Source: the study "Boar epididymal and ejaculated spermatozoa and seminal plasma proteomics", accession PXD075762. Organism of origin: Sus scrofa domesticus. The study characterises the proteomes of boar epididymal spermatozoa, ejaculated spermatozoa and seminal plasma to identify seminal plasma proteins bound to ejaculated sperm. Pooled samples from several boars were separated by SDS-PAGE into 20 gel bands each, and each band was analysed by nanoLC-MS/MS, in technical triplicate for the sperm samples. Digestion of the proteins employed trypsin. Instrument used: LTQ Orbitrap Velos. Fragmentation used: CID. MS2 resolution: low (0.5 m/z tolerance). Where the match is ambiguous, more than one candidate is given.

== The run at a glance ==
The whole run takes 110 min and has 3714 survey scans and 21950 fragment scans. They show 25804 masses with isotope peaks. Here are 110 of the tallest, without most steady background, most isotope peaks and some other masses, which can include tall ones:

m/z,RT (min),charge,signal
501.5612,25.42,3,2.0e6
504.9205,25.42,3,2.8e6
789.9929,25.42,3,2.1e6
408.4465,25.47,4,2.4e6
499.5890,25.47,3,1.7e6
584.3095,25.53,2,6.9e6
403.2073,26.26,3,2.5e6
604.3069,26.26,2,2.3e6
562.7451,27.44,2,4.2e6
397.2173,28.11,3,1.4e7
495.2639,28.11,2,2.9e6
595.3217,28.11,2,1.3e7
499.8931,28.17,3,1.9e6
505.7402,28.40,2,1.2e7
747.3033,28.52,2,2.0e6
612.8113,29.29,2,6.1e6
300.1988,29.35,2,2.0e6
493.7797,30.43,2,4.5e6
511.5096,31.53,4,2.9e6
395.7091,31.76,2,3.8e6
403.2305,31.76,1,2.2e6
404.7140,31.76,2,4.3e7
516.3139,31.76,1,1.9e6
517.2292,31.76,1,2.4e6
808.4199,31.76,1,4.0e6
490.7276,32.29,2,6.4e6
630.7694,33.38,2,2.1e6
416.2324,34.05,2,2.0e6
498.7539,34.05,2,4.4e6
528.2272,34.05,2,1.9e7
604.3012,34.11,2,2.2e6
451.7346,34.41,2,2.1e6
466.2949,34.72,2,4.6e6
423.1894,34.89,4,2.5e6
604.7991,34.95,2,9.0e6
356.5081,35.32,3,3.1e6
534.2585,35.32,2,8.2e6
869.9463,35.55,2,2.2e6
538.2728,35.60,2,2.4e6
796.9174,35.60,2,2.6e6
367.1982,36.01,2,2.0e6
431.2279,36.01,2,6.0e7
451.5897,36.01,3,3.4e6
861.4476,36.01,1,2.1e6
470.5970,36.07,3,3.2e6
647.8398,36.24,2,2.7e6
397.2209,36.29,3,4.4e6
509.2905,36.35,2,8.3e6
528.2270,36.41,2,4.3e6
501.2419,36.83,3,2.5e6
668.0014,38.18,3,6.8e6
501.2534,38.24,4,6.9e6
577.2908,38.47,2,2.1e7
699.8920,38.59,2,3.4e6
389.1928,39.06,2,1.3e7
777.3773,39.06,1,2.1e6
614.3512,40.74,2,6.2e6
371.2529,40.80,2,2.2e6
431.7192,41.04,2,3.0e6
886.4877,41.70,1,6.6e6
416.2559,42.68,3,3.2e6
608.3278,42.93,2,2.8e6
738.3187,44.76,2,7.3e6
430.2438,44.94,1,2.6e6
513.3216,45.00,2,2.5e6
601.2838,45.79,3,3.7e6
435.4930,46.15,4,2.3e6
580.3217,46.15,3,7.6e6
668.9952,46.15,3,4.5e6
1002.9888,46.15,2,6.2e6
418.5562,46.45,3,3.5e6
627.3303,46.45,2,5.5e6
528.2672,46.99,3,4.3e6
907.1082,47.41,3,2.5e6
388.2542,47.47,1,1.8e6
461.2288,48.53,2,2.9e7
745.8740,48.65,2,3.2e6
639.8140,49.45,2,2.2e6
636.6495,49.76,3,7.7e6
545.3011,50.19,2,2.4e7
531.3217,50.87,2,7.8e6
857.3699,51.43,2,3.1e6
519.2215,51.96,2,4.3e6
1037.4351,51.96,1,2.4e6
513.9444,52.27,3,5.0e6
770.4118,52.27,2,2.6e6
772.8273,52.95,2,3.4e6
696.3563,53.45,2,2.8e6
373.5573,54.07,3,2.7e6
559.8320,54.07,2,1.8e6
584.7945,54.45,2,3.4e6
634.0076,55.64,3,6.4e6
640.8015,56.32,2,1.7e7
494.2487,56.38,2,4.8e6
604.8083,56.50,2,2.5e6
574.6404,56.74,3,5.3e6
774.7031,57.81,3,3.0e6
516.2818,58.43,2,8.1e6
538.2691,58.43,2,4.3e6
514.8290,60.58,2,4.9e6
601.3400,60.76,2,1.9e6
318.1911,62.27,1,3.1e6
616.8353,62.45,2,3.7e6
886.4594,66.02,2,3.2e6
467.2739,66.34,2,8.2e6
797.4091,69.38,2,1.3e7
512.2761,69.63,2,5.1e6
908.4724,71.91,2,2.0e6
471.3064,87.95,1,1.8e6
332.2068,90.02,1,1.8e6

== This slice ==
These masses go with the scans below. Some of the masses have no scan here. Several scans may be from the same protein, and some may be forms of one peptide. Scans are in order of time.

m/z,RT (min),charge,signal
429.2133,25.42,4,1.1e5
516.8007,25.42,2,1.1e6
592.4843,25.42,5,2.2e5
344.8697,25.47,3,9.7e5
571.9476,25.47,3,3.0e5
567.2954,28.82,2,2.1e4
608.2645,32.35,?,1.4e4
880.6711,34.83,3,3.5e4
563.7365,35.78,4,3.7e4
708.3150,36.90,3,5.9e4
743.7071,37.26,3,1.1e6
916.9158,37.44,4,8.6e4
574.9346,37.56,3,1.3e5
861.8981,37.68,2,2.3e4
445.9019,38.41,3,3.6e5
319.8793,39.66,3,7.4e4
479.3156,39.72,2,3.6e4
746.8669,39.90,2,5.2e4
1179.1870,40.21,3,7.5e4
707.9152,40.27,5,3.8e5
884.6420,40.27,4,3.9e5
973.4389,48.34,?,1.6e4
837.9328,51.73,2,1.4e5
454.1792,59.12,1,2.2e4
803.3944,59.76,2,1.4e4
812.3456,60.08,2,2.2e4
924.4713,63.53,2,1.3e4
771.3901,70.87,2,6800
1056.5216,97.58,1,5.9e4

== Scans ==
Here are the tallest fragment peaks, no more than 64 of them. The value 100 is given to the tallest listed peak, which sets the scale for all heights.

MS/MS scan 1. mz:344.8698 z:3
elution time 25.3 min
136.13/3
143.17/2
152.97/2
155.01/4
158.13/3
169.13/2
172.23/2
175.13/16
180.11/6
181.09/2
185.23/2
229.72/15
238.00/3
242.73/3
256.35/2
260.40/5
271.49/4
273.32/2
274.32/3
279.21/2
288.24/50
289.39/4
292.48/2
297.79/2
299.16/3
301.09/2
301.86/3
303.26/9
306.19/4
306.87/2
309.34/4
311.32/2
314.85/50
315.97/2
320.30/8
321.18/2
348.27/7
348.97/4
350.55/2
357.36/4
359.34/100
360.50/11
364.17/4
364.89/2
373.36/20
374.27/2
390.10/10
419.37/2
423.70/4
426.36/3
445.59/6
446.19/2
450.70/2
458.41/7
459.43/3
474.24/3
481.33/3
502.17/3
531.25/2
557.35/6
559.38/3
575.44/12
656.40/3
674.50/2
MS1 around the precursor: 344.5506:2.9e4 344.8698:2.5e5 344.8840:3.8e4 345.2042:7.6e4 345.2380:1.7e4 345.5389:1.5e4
Hits: {"YRPGTVALR": 0.99}
Marked peaks:
ion	m/z
y1	175.13
y2	288.24
y3	359.34
y4	458.41
y4^2	229.72
y5	559.38
y7^2	357.36
b2	320.30
b4	474.24
b5	575.44
b6	674.50
b7^2	373.36
y1-17	158.13
b2-17	303.26
y3 isotope	360.50

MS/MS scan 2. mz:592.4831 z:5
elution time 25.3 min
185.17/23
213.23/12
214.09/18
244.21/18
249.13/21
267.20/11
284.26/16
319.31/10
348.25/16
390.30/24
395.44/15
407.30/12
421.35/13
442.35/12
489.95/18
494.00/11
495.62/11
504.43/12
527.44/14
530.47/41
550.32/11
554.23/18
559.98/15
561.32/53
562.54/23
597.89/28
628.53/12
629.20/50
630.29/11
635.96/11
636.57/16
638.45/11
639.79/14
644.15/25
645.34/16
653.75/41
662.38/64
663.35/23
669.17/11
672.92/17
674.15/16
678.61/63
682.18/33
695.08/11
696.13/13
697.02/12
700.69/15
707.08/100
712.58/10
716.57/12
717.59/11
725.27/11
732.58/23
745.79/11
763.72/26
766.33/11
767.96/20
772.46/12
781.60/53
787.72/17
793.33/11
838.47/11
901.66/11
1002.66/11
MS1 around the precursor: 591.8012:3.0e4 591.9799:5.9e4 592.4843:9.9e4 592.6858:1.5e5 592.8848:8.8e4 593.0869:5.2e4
Hits: none found

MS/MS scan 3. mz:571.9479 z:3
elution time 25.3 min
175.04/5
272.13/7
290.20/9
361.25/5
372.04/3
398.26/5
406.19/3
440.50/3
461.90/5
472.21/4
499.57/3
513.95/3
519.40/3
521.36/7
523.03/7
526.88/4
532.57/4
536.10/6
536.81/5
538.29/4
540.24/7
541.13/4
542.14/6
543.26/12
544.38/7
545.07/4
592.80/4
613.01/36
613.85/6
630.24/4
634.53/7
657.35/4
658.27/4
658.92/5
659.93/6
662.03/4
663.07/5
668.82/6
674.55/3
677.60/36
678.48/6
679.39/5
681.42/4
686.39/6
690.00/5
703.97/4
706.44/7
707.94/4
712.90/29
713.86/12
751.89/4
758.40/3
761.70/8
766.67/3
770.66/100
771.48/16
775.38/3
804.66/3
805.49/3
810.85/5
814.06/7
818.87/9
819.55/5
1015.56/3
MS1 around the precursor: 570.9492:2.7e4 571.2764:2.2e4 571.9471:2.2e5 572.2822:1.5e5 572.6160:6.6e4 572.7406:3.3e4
Hits: {"SSDAESEESLHKLGPK": 0.99}
Marked peaks:
ion	m/z
y8^2	440.50
y11^2	613.01
y12^2	677.60
y13^2	712.90
y14^2	770.66
y15^2	814.06
y15^3	543.26
b2	175.04
b3	290.20
b4	361.25
b7	706.44
y14-18^2	761.70

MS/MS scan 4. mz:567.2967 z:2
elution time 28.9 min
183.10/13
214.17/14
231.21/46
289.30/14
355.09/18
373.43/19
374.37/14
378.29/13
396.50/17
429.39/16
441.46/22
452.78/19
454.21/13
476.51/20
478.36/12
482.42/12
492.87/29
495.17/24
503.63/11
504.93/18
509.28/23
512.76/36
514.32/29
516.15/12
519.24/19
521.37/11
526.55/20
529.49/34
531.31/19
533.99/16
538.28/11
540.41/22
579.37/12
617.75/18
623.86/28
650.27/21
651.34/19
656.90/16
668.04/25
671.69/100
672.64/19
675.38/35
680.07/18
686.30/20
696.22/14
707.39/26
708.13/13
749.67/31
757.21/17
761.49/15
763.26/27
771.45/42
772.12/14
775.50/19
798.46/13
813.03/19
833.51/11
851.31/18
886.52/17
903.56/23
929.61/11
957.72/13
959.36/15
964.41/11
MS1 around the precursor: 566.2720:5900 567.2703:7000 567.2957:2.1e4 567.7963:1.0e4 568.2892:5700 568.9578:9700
Hits: unknown

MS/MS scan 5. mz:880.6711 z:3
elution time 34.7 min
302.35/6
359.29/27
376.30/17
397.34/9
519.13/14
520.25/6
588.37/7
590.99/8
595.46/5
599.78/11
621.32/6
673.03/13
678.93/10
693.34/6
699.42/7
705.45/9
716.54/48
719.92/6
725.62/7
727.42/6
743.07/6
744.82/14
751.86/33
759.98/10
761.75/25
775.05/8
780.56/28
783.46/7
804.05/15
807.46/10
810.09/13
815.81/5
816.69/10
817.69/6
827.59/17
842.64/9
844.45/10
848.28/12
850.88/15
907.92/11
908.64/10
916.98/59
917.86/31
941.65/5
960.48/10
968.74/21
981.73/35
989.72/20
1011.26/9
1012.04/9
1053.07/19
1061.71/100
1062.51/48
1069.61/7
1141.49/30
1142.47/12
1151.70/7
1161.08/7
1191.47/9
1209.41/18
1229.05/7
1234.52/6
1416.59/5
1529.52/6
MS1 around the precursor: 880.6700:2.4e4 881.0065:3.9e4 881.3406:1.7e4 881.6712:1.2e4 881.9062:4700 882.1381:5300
Hits: {"C[+39.9949]SAGC[+57.0215]C[+57.0215]EDSQASM[+15.9949]QQVHQC[+57.0215]IER": 0.70}
Marked peaks:
ion	m/z
y5	705.45
y6	842.64
y7	941.65
y8	1069.61
y10^2	673.03
y11^2	716.54
y12^2	751.86
y13^2	815.81
y15^2	916.98
y16^2	981.73
y17^2	1061.71
y18^2	1141.49
y19^3	780.56
y20^3	804.05
b3	302.35
b4	359.29
b5	519.13
b11	1209.41
b17^2	968.74
y12-18^2	743.07
y15-18^2	907.92
b11-18	1191.47
b5 isotope	520.25

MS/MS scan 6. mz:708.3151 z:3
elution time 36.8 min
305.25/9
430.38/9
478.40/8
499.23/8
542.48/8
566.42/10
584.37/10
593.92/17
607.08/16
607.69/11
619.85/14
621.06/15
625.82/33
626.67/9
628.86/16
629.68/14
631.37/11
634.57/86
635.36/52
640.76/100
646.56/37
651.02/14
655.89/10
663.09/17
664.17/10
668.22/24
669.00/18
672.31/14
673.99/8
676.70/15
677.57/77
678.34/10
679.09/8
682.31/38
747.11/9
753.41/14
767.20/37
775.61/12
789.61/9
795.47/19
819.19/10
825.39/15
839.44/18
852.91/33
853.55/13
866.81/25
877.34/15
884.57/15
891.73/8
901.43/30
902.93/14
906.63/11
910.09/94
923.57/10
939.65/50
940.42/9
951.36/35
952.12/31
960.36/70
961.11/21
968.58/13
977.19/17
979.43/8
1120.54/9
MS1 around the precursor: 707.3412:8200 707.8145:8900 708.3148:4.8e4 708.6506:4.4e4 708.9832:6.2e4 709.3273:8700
Hits: {"GLAEGDHGFHVHQFGDNTQG": 0.99}
Marked peaks:
ion	m/z
y3	305.25
y16^2	877.34
y18^2	977.19
b9	884.57
b11	1120.54
b14^2	767.20
b15^2	795.47
b16^2	852.91
b17^2	910.09
b18^2	960.36
b18^3	640.76

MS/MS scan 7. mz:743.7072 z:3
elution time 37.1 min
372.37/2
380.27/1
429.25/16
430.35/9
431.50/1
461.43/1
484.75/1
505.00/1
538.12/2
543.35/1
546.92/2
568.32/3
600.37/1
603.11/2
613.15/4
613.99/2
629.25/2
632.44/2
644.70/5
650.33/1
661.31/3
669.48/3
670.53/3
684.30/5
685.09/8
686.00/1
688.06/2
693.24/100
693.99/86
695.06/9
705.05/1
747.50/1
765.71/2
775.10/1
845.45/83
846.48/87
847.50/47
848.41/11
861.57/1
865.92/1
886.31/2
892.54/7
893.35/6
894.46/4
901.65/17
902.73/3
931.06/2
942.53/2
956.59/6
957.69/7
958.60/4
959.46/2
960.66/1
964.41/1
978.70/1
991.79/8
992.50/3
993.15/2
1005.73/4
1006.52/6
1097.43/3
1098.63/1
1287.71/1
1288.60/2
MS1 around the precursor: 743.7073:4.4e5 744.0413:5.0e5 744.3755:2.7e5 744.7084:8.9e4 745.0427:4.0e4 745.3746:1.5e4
Hits: no confident match

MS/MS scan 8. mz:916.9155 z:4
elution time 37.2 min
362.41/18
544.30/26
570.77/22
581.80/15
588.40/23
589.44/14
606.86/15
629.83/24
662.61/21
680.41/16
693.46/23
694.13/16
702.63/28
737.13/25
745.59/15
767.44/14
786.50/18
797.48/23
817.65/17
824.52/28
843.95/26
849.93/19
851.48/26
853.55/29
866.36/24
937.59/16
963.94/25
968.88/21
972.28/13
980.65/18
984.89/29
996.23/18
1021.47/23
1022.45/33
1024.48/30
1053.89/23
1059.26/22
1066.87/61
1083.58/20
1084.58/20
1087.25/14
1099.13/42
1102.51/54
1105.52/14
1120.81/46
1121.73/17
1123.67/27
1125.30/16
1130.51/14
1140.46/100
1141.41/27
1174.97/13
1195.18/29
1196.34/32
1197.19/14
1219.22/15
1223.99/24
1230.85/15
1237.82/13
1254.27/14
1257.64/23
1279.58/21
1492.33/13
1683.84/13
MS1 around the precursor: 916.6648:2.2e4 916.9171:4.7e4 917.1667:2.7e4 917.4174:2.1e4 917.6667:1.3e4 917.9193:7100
Hits: {"GLAEGDHGFHVHQFGDNTQGC[+57.0215]TSAGPHFNPESKK at M+1": 0.80}
Marked peaks:
ion	m/z
y3	362.41
y5	588.40
y9	1083.58
y18^2	980.65
y20^2	1066.87
b7	680.41
b10	1021.47
b11	1120.81
b12	1257.64
b13^2	693.46
b19^2	1024.48
y10-17	1123.67
b9-18	866.36
b11-18	1102.51
y6 or b20^3	702.63
y10 or y21^2	1140.46
b11 isotope	1121.73

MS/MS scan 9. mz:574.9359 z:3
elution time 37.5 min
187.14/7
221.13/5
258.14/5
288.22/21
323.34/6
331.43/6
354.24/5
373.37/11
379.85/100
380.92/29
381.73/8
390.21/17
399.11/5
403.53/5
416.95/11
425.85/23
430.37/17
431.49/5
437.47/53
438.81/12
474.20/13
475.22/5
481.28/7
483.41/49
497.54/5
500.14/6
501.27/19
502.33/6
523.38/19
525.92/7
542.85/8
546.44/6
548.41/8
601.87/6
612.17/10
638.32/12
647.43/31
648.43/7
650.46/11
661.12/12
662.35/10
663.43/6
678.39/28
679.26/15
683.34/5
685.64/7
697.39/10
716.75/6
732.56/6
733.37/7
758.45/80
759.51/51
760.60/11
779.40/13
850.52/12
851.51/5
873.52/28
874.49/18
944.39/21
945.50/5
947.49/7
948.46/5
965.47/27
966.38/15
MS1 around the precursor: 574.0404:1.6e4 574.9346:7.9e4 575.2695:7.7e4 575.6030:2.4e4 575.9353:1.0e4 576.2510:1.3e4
Hits: {"SEHPQVTADPC[+57.0215]APWK": 0.99}
Marked peaks:
ion	m/z
y3	430.37
y4	501.27
y6	758.45
y6^2	379.85
y7	873.52
y7^2	437.47
y8	944.39
y12^2	685.64
b3	354.24
b6	678.39
b7	779.40
b7^2	390.21
b8	850.52
b8^2	425.85
b9	965.47
b9^2	483.41
b11^2	612.17
b12^2	647.43
b8-18^2	416.95
b9-18	947.49
b12-18^2	638.32
a6	650.46
y3 isotope	431.49
y4 isotope	502.33
b6 isotope	679.26
y6 isotope	759.51
b8 isotope	851.51
y7 isotope	874.49
y8 isotope	945.50
b9 isotope	966.38

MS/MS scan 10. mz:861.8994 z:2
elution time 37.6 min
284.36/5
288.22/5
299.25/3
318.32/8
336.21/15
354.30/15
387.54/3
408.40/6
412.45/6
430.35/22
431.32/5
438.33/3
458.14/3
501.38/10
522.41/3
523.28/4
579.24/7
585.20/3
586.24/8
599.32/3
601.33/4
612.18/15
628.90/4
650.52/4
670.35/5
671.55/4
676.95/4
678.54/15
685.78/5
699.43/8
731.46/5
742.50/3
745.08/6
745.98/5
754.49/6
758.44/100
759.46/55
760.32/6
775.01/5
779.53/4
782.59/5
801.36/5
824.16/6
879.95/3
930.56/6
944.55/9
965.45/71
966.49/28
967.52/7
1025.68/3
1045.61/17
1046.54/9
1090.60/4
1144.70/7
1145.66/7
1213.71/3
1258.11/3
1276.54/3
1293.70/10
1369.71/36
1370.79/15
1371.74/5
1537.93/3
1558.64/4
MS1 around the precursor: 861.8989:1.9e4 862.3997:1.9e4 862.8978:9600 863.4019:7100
Same neutral mass as scan 9, at another charge and at about the same time. The peaks in common include scan 9's b6, b7, b9, b11^2, y3, y4, y6 and y8.
Hits: {"SEHPQVTADPC[+57.0215]APWK": 0.99}
Marked peaks:
ion	m/z
y3	430.35
y4	501.38
y6	758.44
y8	944.55
y9	1045.61
y10	1144.70
y12	1369.71
b3	354.30
b5	579.24
b6	678.54
b7	779.53
b9	965.45
b11^2	612.18
b12	1293.70
b3-18	336.21
b12-17	1276.54
a6	650.52
y3 isotope	431.32
y6 isotope	759.46
b9 isotope	966.49
y9 isotope	1046.54
y10 isotope	1145.66
y12 isotope	1370.79

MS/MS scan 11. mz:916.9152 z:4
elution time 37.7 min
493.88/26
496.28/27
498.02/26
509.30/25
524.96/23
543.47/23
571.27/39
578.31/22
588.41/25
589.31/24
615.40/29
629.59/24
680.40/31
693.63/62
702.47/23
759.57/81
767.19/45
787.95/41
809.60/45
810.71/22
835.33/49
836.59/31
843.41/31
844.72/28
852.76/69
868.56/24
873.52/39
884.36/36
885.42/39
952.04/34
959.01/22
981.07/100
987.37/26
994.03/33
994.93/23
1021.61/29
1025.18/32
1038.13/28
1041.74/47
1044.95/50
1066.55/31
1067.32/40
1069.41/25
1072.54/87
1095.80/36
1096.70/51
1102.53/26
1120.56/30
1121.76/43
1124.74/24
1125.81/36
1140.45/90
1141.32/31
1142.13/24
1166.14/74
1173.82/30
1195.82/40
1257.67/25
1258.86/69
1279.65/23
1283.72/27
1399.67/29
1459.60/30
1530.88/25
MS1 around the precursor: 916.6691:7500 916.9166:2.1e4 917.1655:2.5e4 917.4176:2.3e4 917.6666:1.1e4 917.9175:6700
Against scan 6, this peptide measures about 1541.71 Da heavier. The peaks in common include scan 6's b9, b11 and b14^2.
Hits: {"GLAEGDHGFHVHQFGDNTQGC[+57.0215]TSAGPHFN[+0.9840]PESKK": 0.70, "GLAEGDHGFHVHQFGDNTQGC[+57.0215]TSAGPHFNPESKK at M+1": 0.05}
A deamidated peptide is hard to tell from a heavier isotope of the unmodified one.
Marked peaks for the first candidate:
ion	m/z
y5	588.41
y8	987.37
y15^2	809.60
y16^2	873.52
y18^2	981.07
y20^2	1067.32
y21^2	1140.45
y28^3	1041.74
b7	680.40
b9	884.36
b10	1021.61
b11	1120.56
b12	1257.67
b12^2	629.59
b13^2	693.63
b14^2	767.19
b20^3	702.47
b33^3	1173.82
b11-18	1102.53

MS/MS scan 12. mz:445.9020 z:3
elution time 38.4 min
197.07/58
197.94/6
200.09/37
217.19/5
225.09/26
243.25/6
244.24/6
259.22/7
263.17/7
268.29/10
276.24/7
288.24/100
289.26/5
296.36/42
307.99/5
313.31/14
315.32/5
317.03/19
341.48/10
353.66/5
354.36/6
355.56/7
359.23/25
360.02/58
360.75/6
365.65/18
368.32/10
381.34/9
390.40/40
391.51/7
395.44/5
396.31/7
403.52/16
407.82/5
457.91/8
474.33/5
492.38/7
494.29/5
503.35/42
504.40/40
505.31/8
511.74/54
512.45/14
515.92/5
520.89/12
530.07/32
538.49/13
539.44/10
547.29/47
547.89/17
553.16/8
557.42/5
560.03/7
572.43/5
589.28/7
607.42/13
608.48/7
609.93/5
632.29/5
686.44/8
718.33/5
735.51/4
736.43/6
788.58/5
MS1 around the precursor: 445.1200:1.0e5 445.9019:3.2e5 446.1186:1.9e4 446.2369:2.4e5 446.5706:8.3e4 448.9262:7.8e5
Hits: {"EIAQDFKTDLR": 0.90}
Marked peaks:
ion	m/z
y2	288.24
y3	403.52
y5^2	317.03
y6^2	390.40
y8^2	511.74
y9^2	547.29
y9^3	365.65
b2	243.25
b5	557.42
y6-18^2	381.34
y9-18^2	538.49
b2-18	225.09

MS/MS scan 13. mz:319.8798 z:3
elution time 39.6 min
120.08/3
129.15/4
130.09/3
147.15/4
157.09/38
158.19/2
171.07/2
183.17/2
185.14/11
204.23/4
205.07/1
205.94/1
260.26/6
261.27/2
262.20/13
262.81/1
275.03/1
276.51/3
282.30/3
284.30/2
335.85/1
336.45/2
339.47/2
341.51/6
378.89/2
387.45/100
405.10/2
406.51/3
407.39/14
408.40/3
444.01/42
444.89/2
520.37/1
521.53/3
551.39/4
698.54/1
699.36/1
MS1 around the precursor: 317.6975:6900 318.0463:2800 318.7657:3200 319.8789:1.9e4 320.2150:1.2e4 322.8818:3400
Hits: {"AIRPLFLK": 0.99}
Marked peaks:
ion	m/z
y1	147.15
y2	260.26
y3	407.39
y3^2	204.23
y4	520.37
y6^2	387.45
y7^2	444.01
b2	185.14
b5	551.39
b5^2	276.51
b7^2	406.51
y1-18	129.15
a2	157.09
F immonium	120.08
y3 isotope	408.40

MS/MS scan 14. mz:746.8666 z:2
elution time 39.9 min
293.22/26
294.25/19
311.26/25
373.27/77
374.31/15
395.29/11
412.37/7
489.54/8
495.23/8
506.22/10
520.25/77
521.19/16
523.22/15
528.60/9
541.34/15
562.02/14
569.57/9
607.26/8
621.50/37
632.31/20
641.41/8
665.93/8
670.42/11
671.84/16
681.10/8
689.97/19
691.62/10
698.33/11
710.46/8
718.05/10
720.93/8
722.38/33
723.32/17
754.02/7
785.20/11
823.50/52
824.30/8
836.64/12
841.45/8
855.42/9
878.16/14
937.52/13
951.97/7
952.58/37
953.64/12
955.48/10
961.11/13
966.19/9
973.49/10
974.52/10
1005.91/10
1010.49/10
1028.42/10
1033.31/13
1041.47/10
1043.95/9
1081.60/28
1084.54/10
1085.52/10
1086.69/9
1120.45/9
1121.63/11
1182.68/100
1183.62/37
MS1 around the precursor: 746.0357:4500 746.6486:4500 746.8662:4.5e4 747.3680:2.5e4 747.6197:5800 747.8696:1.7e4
Hits: {"NPVTEETTTFPTR": 0.99}
Marked peaks:
ion	m/z
y3	373.27
y4	520.25
y5	621.50
y6	722.38
y7	823.50
y8	952.58
y9	1081.60
y10	1182.68
y11^2	641.41
y12^2	689.97
b3	311.26
b5	541.34
b6	670.42
b9	973.49
b10	1120.45
y12-18^2	681.10
b3-18	293.22
b4-17	395.29
b8-17	855.42
b9-18	955.48
y3 isotope	374.31
y4 isotope	521.19
y6 isotope	723.32
y8 isotope	953.64
y10 isotope	1183.62

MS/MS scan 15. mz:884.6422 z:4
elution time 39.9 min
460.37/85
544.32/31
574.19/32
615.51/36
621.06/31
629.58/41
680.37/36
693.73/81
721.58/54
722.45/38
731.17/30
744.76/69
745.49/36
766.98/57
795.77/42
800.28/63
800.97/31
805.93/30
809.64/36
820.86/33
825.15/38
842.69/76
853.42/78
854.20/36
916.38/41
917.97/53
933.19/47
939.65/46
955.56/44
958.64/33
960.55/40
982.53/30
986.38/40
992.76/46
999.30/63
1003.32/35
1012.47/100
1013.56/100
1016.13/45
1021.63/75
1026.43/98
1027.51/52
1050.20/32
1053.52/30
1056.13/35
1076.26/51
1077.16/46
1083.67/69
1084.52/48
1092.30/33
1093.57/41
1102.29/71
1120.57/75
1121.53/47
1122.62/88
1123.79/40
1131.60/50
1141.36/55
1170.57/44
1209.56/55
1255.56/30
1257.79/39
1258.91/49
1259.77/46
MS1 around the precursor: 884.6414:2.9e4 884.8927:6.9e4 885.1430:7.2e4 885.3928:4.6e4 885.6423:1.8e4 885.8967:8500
Hits: {"GLAEGDHGFHVHQFGDNTQGC[+57.0215]TSAGPHFNPESK": 0.99}
Marked peaks:
ion	m/z
y4	460.37
y6	721.58
y8	955.56
y9	1012.47
y10	1083.67
y11	1170.57
y17^2	916.38
y20^2	1076.26
b7	680.37
b10	1021.63
b11	1120.57
b12	1257.79
b12^2	629.58
b18^2	960.55
b28-18^3 or b28-17^3	982.53
y10 isotope	1084.52
b11 isotope	1121.53

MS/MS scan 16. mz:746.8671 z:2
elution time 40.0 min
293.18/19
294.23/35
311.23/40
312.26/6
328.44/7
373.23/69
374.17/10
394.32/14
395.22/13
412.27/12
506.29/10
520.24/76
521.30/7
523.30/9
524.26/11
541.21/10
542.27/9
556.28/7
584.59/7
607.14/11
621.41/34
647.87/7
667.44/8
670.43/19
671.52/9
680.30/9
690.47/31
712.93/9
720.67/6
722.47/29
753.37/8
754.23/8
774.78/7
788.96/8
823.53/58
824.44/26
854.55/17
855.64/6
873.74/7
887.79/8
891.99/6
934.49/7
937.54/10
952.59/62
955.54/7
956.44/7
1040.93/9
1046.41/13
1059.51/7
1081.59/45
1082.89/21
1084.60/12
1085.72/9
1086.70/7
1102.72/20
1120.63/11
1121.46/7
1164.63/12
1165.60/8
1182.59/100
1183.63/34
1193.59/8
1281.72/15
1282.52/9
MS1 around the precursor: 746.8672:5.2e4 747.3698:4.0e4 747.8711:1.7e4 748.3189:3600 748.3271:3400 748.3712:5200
Same precursor as scan 14 and at about the same time. The peaks in common include that scan's y3, y4, y5, y6, y7, y8, y9 and y10.
Hits: {"NPVTEETTTFPTR": 0.99}
Marked peaks:
ion	m/z
y3	373.23
y4	520.24
y5	621.41
y6	722.47
y7	823.53
y8	952.59
y9	1081.59
y10	1182.59
y11	1281.72
b3	311.23
b4	412.27
b6	670.43
b10	1120.63
y8-18	934.49
y10-18	1164.63
b3-18	293.18
b3-17	294.23
b4-18	394.32
b5-18	523.30
b5-17	524.26
b7-18	753.37
b8-18	854.55
b9-18	955.54
b9-17	956.44
b5 or y9^2	541.21
y3 isotope	374.17
y4 isotope	521.30
b6 isotope	671.52
y7 isotope	824.44
b8-18 isotope	855.64
b10 isotope	1121.46
y10 isotope	1183.63

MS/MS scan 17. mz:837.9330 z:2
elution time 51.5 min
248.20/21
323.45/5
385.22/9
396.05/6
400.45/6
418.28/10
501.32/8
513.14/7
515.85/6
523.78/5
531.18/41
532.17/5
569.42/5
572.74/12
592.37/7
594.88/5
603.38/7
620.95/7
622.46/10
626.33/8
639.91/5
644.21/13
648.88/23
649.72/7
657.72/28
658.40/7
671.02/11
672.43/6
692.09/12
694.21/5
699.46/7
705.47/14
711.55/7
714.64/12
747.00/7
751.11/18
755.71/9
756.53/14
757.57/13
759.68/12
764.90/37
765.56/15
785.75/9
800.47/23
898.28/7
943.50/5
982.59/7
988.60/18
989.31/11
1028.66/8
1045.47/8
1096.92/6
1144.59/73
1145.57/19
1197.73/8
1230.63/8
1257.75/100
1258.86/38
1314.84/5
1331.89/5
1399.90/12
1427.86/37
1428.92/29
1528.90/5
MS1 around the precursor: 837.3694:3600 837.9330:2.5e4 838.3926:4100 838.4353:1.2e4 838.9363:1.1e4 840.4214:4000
Hits: {"TGNAGSRLAC[+57.0215]GVIGITQ": 0.99}
Marked peaks:
ion	m/z
y2	248.20
y4	418.28
y13	1331.89
b10	988.60
b11	1045.47
b12	1144.59
b13	1257.75
b15	1427.86
b15^2	714.64
b16	1528.90
b16^2	764.90
y4-18	400.45
b7-18	626.33
b12 isotope	1145.57
b13 isotope	1258.86
b15 isotope	1428.92

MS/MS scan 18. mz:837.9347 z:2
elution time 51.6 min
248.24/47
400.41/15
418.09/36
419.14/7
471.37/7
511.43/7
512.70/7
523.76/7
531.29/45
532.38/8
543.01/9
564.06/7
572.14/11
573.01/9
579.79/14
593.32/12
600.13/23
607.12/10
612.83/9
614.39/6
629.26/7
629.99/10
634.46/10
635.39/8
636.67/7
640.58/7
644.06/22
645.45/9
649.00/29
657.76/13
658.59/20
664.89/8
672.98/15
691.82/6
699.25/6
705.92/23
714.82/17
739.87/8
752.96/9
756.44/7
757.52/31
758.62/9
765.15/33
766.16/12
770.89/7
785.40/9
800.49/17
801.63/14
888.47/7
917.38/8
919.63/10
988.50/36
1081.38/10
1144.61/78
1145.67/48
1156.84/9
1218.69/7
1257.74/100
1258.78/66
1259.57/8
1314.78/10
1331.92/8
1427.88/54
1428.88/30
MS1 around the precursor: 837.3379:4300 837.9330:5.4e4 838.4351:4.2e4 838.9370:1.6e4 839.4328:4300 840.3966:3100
The same precursor as scan 17 and at about the same time. Recurring here: scan 17's b10, b12, b13, b15, b16^2, y2, y4 and y13.
Hits: {"TGNAGSRLAC[+57.0215]GVIGITQ": 0.98}
Marked peaks:
ion	m/z
y2	248.24
y4	418.09
y5	531.29
y13	1331.92
b8	757.52
b10	988.50
b12	1144.61
b13	1257.74
b14	1314.78
b15	1427.88
b16^2	765.15
y4-18	400.41
b6-17	471.37
a9	800.49
y4 isotope	419.14
y5 isotope	532.38
b8 isotope	758.62
b12 isotope	1145.67
b13 isotope	1258.78
b15 isotope	1428.88

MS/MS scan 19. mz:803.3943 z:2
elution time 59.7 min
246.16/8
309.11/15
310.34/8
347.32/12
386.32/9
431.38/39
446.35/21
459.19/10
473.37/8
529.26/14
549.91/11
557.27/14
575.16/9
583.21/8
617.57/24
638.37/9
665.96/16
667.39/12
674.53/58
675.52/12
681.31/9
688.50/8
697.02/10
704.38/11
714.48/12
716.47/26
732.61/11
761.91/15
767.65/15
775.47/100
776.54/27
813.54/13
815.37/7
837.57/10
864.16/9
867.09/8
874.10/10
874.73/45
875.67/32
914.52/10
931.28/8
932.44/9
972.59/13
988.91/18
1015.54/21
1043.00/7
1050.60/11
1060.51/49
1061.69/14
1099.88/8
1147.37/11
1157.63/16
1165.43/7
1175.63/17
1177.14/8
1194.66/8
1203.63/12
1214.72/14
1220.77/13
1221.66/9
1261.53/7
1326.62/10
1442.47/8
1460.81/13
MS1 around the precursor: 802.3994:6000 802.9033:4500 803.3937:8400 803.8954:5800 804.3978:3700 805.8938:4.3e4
Hits: {"VGTQC[+57.0215]WVTGWGQVK": 0.99}
Marked peaks:
ion	m/z
y2	246.16
y4	431.38
y5	617.57
y6	674.53
y7	775.47
y8	874.73
y9	1060.51
y10	1220.77
b4	386.32
b6	732.61
b8	932.44
b10	1175.63
y10-17	1203.63
b5-17	529.26
b6-18	714.48
b7-18	813.54
b8-18	914.52
b9-17	972.59
b10-18	1157.63
b11-18	1214.72
a6	704.38
y6 isotope	675.52
y7 isotope	776.54
y9 isotope	1061.69
y10 isotope	1221.66

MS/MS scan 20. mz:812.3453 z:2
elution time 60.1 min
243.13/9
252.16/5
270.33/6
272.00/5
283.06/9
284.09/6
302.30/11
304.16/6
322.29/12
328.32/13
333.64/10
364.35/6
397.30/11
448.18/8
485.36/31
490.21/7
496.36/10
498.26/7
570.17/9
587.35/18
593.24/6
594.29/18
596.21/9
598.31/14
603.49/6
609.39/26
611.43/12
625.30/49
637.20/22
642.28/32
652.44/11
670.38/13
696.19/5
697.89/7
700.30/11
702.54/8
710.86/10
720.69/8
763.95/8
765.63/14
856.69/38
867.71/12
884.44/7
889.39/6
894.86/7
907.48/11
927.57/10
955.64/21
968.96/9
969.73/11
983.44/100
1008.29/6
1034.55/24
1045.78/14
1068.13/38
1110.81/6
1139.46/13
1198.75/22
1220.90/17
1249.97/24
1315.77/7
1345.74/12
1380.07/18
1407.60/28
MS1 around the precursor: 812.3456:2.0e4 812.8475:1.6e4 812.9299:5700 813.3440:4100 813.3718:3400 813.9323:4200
Hits: unidentified

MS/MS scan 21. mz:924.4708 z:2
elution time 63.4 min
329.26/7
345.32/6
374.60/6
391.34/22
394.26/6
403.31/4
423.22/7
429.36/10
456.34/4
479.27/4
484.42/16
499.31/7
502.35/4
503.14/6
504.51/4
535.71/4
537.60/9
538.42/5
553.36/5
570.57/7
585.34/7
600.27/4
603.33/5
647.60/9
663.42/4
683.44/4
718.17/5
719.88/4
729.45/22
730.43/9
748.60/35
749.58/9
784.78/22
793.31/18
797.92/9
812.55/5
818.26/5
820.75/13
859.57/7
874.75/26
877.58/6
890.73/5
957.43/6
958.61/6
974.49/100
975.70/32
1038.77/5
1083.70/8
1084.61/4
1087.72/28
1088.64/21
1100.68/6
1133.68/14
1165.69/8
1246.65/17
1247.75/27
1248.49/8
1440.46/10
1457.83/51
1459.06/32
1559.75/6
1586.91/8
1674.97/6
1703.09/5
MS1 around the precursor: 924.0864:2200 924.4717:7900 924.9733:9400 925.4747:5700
Hits: {"YVQPIC[+57.0215]LPEPNYNLK": 0.99}
Marked peaks:
ion	m/z
y4	537.60
y6	748.60
y7	877.58
y8	974.49
y9	1087.72
y10	1247.75
y12	1457.83
y12^2	729.45
b3	391.34
b7	874.75
b9	1100.68
y7-18	859.57
y13-18^2	784.78
b9-17	1083.70
y6 isotope	749.58
b9-17 isotope	1084.61
y9 isotope	1088.64

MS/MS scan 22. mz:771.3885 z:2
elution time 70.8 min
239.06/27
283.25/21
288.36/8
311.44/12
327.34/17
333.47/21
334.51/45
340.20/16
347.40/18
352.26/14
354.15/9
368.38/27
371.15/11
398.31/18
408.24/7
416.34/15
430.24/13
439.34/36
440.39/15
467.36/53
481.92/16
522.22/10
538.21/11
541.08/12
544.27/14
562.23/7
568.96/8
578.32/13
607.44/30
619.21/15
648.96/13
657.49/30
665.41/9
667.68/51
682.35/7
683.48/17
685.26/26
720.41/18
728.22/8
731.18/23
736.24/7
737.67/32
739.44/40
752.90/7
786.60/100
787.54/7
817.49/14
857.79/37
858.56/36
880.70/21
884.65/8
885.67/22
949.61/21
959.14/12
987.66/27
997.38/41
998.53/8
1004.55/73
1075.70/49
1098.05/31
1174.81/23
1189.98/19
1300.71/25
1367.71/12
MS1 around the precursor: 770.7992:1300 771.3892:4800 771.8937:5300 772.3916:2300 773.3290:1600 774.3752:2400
Hits: {"[-17.0265]-QGAAGVAM[+15.9949]AELQQLR": 0.99}
Marked peaks:
ion	m/z
y2	288.36
y3	416.34
y4	544.27
y5	657.49
y6	786.60
y7	857.79
y8	1004.55
y9	1075.70
y10	1174.81
b4	311.44
b5	368.38
b6	467.36
b8	685.26
b10	885.67
b14	1367.71
y3-18	398.31
y8-17	987.66
b9-17	739.44
a4	283.25
a5	340.20
a6	439.34
y6 isotope	787.54

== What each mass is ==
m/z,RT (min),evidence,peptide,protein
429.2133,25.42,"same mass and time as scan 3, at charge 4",SSDAESEESLHKLGPK,Cylicin N-terminal domain-containing protein (A0A8D2C4V7)
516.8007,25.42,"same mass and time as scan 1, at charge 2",YRPGTVALR,H3-3A
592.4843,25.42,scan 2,unassigned,-
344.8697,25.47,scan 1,YRPGTVALR,H3-3A
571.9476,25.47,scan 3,SSDAESEESLHKLGPK,Cylicin N-terminal domain-containing protein (A0A8D2C4V7)
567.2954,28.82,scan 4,unassigned,-
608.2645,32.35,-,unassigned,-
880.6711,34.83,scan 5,C[+39.9949]SAGC[+57.0215]C[+57.0215]EDSQASM[+15.9949]QQVHQC[+57.0215]IER (uncertain),"Protein FAM136A (A0A8D1UHR6), if the peptide is right"
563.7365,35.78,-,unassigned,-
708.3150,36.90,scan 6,GLAEGDHGFHVHQFGDNTQG,SOD1
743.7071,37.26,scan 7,unassigned,-
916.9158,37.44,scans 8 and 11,GLAEGDHGFHVHQFGDNTQGC[+57.0215]TSAGPHFNPESKK at M+1 (uncertain),"SOD1, if the peptide is right"
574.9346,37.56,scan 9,SEHPQVTADPC[+57.0215]APWK,Transmembrane protein 89 (A0A8D1IPS1)
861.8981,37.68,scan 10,SEHPQVTADPC[+57.0215]APWK,Transmembrane protein 89 (A0A8D1IPS1)
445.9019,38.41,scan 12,EIAQDFKTDLR,H3-3A
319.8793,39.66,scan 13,AIRPLFLK,REEP6
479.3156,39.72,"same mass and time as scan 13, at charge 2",AIRPLFLK,REEP6
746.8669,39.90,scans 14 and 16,NPVTEETTTFPTR,SPESP1
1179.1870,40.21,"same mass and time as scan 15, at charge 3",GLAEGDHGFHVHQFGDNTQGC[+57.0215]TSAGPHFNPESK,SOD1
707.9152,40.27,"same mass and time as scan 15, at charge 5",GLAEGDHGFHVHQFGDNTQGC[+57.0215]TSAGPHFNPESK,SOD1
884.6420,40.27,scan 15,GLAEGDHGFHVHQFGDNTQGC[+57.0215]TSAGPHFNPESK,SOD1
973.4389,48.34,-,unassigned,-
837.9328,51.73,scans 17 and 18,TGNAGSRLAC[+57.0215]GVIGITQ,SOD1
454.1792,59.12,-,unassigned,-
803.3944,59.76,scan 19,VGTQC[+57.0215]WVTGWGQVK,Peptidase S1 domain-containing protein (A0A8D1E826)
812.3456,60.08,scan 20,unassigned,-
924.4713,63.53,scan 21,YVQPIC[+57.0215]LPEPNYNLK,Peptidase S1 domain-containing protein (A0A8D1E826)
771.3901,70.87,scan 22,[-17.0265]-QGAAGVAM[+15.9949]AELQQLR,Protein FAM136A (A0A8D1UHR6)
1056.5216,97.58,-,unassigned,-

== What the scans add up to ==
- Scans 1 and 12: 2 peptides of Histone H3.3 (H3-3A, Q71LE2). These scans cover residues 42-50 and 74-84 of its 136 residues.
- Scans 6, 15, 17 and 18: 3 peptides of Superoxide dismutase [Cu-Zn] (SOD1, P04178). These scans cover residues 37-69 and 137-153 of its 153 residues. Scans 8 and 11 may belong here too.
- Scans 19 and 21: 2 peptides of Peptidase S1 domain-containing protein (A0A8D1E826). These scans cover residues 155-183 of its 318 residues.